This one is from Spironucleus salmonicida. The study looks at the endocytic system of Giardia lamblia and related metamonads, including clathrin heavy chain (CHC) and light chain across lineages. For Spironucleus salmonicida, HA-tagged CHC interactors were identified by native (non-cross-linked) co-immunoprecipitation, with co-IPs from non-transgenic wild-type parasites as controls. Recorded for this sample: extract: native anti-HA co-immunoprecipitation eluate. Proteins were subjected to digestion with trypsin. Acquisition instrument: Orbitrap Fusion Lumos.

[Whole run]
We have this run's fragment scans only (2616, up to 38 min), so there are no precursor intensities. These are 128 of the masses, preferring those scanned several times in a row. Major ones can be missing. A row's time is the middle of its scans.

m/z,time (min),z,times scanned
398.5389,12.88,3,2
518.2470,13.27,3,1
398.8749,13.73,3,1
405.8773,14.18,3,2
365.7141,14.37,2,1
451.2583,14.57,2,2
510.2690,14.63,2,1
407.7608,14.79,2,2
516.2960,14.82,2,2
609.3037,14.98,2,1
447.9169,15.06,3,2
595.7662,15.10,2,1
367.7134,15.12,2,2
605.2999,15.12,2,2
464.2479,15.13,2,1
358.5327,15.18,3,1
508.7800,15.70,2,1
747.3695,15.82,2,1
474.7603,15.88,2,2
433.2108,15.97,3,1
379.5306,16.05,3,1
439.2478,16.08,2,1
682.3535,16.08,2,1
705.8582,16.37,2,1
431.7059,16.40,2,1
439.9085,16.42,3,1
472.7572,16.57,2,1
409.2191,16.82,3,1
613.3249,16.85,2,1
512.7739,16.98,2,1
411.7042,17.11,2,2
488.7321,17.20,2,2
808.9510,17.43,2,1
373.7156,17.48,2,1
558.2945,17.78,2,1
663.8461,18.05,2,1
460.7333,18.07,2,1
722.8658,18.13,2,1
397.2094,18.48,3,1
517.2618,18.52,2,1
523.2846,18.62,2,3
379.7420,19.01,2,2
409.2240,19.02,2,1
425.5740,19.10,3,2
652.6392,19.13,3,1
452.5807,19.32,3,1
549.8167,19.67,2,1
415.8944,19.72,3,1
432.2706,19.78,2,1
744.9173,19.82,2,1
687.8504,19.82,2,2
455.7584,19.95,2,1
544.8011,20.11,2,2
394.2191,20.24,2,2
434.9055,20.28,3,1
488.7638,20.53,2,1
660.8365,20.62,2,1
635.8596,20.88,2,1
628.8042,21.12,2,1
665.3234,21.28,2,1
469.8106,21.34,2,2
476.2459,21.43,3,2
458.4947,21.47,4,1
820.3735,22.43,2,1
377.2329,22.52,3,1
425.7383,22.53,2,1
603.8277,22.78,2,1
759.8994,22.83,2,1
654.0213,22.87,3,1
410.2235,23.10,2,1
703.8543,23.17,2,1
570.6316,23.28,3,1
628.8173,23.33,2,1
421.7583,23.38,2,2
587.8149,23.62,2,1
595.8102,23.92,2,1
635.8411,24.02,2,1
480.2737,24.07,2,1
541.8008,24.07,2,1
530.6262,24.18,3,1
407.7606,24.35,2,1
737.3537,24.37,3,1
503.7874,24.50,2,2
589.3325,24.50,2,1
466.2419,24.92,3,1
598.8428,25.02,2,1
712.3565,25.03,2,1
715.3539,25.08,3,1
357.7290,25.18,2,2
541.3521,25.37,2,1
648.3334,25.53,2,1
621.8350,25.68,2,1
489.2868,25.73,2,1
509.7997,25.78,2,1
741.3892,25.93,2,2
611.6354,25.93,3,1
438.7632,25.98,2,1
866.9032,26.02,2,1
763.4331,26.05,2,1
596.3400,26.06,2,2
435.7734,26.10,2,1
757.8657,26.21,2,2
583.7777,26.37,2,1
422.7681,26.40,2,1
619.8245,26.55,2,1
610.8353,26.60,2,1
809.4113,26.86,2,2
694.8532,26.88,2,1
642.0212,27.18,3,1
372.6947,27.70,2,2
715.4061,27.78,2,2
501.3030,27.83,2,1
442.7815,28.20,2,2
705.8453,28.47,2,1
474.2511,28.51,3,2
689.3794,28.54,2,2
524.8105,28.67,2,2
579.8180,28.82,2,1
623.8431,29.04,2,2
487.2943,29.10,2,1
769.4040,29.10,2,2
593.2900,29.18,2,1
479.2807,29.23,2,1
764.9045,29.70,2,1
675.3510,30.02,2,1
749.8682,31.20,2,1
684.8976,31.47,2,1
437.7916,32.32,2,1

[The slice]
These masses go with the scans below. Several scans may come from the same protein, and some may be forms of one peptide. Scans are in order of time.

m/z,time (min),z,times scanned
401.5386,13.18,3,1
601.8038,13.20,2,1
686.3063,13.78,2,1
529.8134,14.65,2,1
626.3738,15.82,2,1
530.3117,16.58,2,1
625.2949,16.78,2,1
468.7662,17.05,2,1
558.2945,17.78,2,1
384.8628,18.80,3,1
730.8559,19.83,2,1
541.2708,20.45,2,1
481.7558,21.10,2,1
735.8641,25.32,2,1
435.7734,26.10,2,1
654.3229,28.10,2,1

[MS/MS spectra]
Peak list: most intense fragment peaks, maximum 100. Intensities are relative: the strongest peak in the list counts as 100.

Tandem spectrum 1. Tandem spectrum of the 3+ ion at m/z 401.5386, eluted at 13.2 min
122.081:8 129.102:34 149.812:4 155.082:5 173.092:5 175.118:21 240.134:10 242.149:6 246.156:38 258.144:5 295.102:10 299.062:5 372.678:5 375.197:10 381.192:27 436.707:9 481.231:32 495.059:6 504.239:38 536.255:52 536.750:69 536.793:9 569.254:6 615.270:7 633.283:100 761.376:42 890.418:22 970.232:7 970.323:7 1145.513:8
Peptide call: IQAEKEEEAR
Estimated confidence: secure
Protein: Trichohyalin (SS50377_14333, V6LM47)
Marked peaks:
175.12: y1
240.13: internal EK-H2O
242.15: b2
246.16: y2
258.14: internal EK
372.68: y6-NH3²⁺
375.20: y3
381.19: y6²⁺
436.71: y7-H2O²⁺
481.23: y8²⁺
504.24: y4
536.26: y9-H2O²⁺
536.75: y9-NH3²⁺
615.27: y5-H2O
633.28: y5
761.38: y6
890.42: y7

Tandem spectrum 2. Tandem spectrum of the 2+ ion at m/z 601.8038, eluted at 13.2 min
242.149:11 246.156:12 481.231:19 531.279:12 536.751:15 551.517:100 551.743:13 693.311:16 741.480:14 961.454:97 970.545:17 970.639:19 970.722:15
The same neutral mass as scan 1, in a different charge state and at about the same time. The peaks in common include that scan's b2, y2 and y8²⁺.
Peptide call: IQAEKEEEAR
Estimated confidence: uncertain
Protein: Trichohyalin (SS50377_14333, V6LM47), if the peptide is right
Marked peaks:
242.15: b2
246.16: y2
481.23: y8²⁺
536.75: y9-NH3²⁺
961.45: y8

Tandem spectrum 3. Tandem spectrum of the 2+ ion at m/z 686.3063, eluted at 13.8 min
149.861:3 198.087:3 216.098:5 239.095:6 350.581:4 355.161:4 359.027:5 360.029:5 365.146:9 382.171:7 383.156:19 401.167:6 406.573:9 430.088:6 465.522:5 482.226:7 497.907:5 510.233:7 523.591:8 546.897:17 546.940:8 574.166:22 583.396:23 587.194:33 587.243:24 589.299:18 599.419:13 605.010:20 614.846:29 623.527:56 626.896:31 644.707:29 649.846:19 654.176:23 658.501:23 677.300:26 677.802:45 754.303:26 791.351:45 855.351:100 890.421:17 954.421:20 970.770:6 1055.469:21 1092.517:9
Peptide call: QSTTVTDESM(+15.99)TR
Estimated confidence: secure
Protein: Trichohyalin (SS50377_14333, V6LM47)
Marked peaks:
198.09: b2-H2O
216.10: b2
401.17: b4-NH3
510.23: y4
677.30: p-H2O²⁺
754.30: y6
791.35: y7-CH4SO
855.35: y7
890.42: y8-CH4SO
954.42: y8
1055.47: y9
1092.52: y10-CH4SO

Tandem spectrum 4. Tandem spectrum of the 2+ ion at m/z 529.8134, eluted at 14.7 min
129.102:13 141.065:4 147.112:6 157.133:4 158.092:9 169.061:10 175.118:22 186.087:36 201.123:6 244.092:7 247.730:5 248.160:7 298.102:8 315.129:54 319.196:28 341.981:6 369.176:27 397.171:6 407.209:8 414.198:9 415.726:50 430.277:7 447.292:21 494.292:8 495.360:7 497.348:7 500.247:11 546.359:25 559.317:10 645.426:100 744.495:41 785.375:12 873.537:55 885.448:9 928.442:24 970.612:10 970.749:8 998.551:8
Peptide call: ANEVVVKATK
Estimated confidence: secure
Protein: Uncharacterized protein (SS50377_16592, V6LRZ6)
Marked peaks:
129.10: y1-H2O
147.11: y1
158.09: a2
169.06: b2-NH3
186.09: b2
244.09: internal NE
248.16: y2
298.10: b3-NH3
315.13: b3
319.20: y3
397.17: b4-NH3
414.20: b4
447.29: y4
494.29: y9²⁺
546.36: y5
645.43: y6
744.50: y7
873.54: y8

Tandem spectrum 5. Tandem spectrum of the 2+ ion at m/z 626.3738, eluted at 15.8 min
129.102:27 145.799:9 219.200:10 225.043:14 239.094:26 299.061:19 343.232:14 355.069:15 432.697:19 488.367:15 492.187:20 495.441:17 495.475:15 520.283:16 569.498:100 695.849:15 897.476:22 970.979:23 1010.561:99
Peptide call: KIITNNPQPVK
Estimated confidence: probable
Protein: Trichohyalin (SS50377_14333, V6LM47)
Marked peaks:
129.10: y1-H2O
343.23: y3
897.48: y8
1010.56: y9

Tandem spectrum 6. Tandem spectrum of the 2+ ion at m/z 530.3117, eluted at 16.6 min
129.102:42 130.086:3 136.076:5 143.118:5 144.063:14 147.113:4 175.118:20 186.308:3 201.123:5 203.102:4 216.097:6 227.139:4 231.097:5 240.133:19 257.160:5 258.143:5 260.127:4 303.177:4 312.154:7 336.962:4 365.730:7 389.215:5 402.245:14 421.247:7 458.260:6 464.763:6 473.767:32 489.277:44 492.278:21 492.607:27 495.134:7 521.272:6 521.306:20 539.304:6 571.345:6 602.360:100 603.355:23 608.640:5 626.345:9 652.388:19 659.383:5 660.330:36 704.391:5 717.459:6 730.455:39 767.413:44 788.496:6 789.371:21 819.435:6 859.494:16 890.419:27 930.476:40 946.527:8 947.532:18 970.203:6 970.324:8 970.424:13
Peptide call: LSEKLSQVR
Estimated confidence: secure
Protein: Uncharacterized protein (SS50377_16592, V6LRZ6)
Marked peaks:
175.12: y1
201.12: b2
216.10: internal SQ
240.13: internal EK-H2O
257.16: y2-NH3
258.14: internal EK
312.15: b3-H2O
365.73: y6²⁺
402.25: y3
421.25: y7-H2O²⁺
458.26: b4
464.76: y8-H2O²⁺
473.77: y8²⁺
489.28: y4
521.31: p-H2O²⁺
571.35: b5
602.36: y5
730.46: y6
859.49: y7
946.53: y8
Apparently also in the isolation window: KYDLQHVR (2+, m/z 529.79): y4 539.30, y5 652.39, y6 767.41, y7 930.48

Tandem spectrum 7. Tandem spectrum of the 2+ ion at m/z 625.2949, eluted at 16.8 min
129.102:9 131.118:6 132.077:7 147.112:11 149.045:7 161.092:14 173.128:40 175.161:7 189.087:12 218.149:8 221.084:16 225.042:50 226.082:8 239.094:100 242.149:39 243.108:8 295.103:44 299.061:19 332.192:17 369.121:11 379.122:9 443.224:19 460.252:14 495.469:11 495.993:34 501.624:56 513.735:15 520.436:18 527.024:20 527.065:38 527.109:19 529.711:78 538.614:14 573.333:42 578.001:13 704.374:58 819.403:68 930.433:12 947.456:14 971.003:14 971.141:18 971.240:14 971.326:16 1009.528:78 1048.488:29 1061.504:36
Peptide call: STNQDMLQNAK
Estimated confidence: secure
Protein: Trichohyalin (SS50377_14333, V6LM47)
Marked peaks:
129.10: y1-H2O
147.11: y1
161.09: a2
189.09: b2
218.15: y2
332.19: y3
443.22: y4-NH3
460.25: y4
573.33: y5
704.37: y6
819.40: y7
930.43: y8-NH3
947.46: y8
1061.50: y9

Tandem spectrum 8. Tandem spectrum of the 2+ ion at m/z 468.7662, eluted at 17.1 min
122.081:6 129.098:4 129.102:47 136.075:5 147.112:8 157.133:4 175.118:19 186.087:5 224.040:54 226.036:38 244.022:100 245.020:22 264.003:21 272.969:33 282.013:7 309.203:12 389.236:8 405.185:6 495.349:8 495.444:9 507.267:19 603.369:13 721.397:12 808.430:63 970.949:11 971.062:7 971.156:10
Peptide call: KSTINAFR
Estimated confidence: probable
Protein: Trichohyalin (SS50377_14333, V6LM47)
Marked peaks:
175.12: y1
507.27: y4
721.40: y6
808.43: y7

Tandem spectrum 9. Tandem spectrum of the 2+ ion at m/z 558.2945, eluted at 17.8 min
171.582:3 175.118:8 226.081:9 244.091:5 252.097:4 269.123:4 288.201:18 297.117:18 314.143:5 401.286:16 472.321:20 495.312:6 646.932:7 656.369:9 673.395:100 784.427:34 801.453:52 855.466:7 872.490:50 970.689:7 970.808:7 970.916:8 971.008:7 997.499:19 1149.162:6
Peptide call: ENAQNSALIR
Estimated confidence: secure
Protein: Uncharacterized protein (SS50377_16592, V6LRZ6)
Marked peaks:
175.12: y1
226.08: b2-H2O
244.09: b2
288.20: y2
297.12: b3-H2O
314.14: internal NAQ
401.29: y3
472.32: y4
656.37: y6-NH3
673.40: y6
784.43: y7-NH3
801.45: y7
855.47: y8-NH3
872.49: y8

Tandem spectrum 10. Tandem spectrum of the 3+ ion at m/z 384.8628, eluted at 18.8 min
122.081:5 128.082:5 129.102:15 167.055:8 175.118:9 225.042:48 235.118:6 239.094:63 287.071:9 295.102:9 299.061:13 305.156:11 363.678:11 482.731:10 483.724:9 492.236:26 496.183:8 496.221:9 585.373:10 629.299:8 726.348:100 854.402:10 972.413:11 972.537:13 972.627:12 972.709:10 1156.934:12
Peptide call: VAQQPHWMR
Estimated confidence: secure
Protein: Uncharacterized protein (SS50377_16592, V6LRZ6)
Marked peaks:
175.12: y1
363.68: y5²⁺
492.24: y3
629.30: y4
726.35: y5
854.40: y6

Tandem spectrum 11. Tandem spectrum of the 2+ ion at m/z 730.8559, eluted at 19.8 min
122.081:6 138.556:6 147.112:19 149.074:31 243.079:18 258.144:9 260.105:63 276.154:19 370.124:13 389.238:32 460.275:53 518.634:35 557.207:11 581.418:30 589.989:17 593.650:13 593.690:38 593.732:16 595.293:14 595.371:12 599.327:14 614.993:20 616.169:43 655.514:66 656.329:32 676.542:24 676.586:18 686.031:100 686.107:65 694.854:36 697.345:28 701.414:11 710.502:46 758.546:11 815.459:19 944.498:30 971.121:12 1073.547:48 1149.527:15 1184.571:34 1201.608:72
Peptide call: MQQEENQLALEK
Estimated confidence: secure
Protein: Trichohyalin (SS50377_14333, V6LM47)
Marked peaks:
147.11: y1
243.08: b2-NH3
258.14: y2-H2O
260.11: b2
276.15: y2
389.24: y3
460.28: y4
656.33: y11-H2O²⁺
701.41: y6
815.46: y7
944.50: y8
1073.55: y9
1184.57: y10-NH3
1201.61: y10

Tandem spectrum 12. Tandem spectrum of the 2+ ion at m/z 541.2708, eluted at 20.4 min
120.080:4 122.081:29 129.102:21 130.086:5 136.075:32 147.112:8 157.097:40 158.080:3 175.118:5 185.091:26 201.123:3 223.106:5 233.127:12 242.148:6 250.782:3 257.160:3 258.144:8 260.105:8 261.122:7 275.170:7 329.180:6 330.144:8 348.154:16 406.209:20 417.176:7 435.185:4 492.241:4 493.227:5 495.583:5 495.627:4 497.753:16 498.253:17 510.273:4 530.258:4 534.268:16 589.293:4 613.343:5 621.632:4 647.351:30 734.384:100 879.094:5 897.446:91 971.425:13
Peptide call: SPYSLQMQK
Estimated confidence: secure
Protein: Uncharacterized protein (SS50377_17018, V6LFM1)
Marked peaks:
129.10: y1-H2O
130.09: y1-NH3
136.08: imm(Y)
147.11: y1
157.10: a2
185.09: b2
201.12: internal SL
233.13: internal PY-CO
242.15: internal LQ
257.16: y2-H2O
258.14: y2-NH3
260.11: internal QM
261.12: internal PY
275.17: y2
329.18: internal SLQ
330.14: b3-H2O
348.15: b3
406.21: y3
417.18: b4-H2O
435.19: b4
492.24: internal YSLQ
497.75: y8²⁺
498.25: y8²⁺ M+1
530.26: b5-H2O
534.27: y4
589.29: internal PYSLQ
647.35: y5
734.38: y6
897.45: y7

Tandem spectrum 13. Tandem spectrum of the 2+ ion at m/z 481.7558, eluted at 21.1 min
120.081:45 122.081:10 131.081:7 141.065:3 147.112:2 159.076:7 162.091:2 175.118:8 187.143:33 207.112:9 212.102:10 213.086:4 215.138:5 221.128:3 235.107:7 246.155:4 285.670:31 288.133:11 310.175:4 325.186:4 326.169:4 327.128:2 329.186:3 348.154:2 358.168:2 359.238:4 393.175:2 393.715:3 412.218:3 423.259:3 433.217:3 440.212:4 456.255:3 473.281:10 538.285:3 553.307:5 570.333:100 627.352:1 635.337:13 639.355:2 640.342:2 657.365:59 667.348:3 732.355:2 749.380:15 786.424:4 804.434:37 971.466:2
Peptide call: GTFSPNLAR
Estimated confidence: secure
Protein: Uncharacterized protein (SS50377_16592, V6LRZ6)
Marked peaks:
120.08: imm(F)
131.08: a2
141.07: b2-H2O
159.08: b2
175.12: y1
207.11: internal FS-CO
212.10: internal PN
235.11: internal FS
246.16: y2
285.67: y5²⁺
288.13: b3-H2O
325.19: internal PNL
329.19: y6²⁺
359.24: y3
393.18: b4
393.72: y7-H2O²⁺
412.22: internal SPNL
456.26: y4-NH3
473.28: y4
553.31: y5-NH3
570.33: y5
639.36: y6-H2O
640.34: y6-NH3
657.37: y6
786.42: y7-H2O
804.43: y7

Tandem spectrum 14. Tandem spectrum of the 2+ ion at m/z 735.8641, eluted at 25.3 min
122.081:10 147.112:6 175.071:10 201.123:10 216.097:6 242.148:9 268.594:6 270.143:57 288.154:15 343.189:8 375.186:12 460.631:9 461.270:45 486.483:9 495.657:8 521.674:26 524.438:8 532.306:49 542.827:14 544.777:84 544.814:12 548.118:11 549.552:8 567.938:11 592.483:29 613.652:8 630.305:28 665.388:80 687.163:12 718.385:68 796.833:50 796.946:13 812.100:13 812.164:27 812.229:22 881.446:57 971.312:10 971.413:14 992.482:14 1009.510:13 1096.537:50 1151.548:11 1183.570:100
Peptide call: SSISSQYWASNLK
Estimated confidence: secure
Protein: Endonuclease/Exonuclease/phosphatase family protein (SS50377_16574, V6LGV3)
Marked peaks:
147.11: y1
175.07: b2
201.12: internal SI
216.10: internal SQ
270.14: b3-H2O
288.15: b3
375.19: b4
461.27: y4
532.31: y5
718.39: y6
881.45: y7
992.48: y8-NH3
1009.51: y8
1096.54: y9
1183.57: y10

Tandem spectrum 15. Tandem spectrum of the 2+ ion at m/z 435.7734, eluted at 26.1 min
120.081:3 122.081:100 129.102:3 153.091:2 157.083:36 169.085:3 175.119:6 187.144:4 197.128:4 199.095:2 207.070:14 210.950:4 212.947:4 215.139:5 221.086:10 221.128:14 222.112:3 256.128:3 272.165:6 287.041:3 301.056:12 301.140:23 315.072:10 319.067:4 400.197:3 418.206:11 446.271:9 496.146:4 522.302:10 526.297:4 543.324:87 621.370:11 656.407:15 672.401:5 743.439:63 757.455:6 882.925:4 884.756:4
Peptide call: LTIPSALR
Estimated confidence: secure
Protein: Ribosomal protein L13 (SS50377_12568, V6LS08)
Marked peaks:
175.12: y1
187.14: a2
197.13: b2-H2O
215.14: b2
256.13: internal PSA
272.17: y5²⁺
446.27: y4
526.30: y5-NH3
543.32: y5
656.41: y6
757.46: y7

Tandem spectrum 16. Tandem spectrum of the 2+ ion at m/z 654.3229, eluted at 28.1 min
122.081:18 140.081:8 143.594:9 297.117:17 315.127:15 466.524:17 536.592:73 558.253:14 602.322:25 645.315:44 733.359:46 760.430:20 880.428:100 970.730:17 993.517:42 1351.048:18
Peptide call: QGEIFMLENAR
Estimated confidence: probable
Protein: Phosphoglycerate kinase (SS50377_11033, V6LVR5)
Marked peaks:
297.12: b3-H2O
315.13: b3
558.25: b5-NH3
602.32: y5
645.32: p-H2O²⁺
733.36: y6
880.43: y7
993.52: y8

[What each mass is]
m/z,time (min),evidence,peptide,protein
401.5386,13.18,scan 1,IQAEKEEEAR,Trichohyalin (V6LM47)
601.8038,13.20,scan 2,IQAEKEEEAR (uncertain),"Trichohyalin (V6LM47), if the peptide is right"
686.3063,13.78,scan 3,QSTTVTDESM(+15.99)TR,Trichohyalin (V6LM47)
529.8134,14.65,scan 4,ANEVVVKATK,Uncharacterized protein (V6LRZ6)
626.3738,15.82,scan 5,KIITNNPQPVK,Trichohyalin (V6LM47)
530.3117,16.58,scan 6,LSEKLSQVR,Uncharacterized protein (V6LRZ6)
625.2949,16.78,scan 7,STNQDMLQNAK,Trichohyalin (V6LM47)
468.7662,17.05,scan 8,KSTINAFR,Trichohyalin (V6LM47)
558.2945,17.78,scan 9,ENAQNSALIR,Uncharacterized protein (V6LRZ6)
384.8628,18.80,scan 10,VAQQPHWMR,Uncharacterized protein (V6LRZ6)
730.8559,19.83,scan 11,MQQEENQLALEK,Trichohyalin (V6LM47)
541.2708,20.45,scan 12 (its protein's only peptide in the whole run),SPYSLQMQK,Uncharacterized protein (V6LFM1) (rests on one peptide)
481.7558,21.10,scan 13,GTFSPNLAR,Uncharacterized protein (V6LRZ6)
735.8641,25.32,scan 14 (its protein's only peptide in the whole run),SSISSQYWASNLK,Endonuclease/Exonuclease/phosphatase family protein (V6LGV3) (rests on one peptide)
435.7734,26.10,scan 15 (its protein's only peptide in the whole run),LTIPSALR,Ribosomal protein L13 (V6LS08) (rests on one peptide)
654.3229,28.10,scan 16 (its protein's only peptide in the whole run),QGEIFMLENAR,Phosphoglycerate kinase (V6LVR5) (rests on one peptide)

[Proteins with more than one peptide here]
- Scans 1, 3, 5, 7, 8 and 11: 6 peptides of Trichohyalin (SS50377_14333, V6LM47). These scans cover residues 292-303, 327-337, 453-464, 482-492, 569-578 and 671-678 of its 784 residues. Scan 2 may belong here too.
- Scans 4, 6, 9, 10 and 13: 5 peptides of Uncharacterized protein (SS50377_16592, V6LRZ6). These scans cover residues 49-57, 461-469, 548-556, 611-620 and 669-678 of its 678 residues.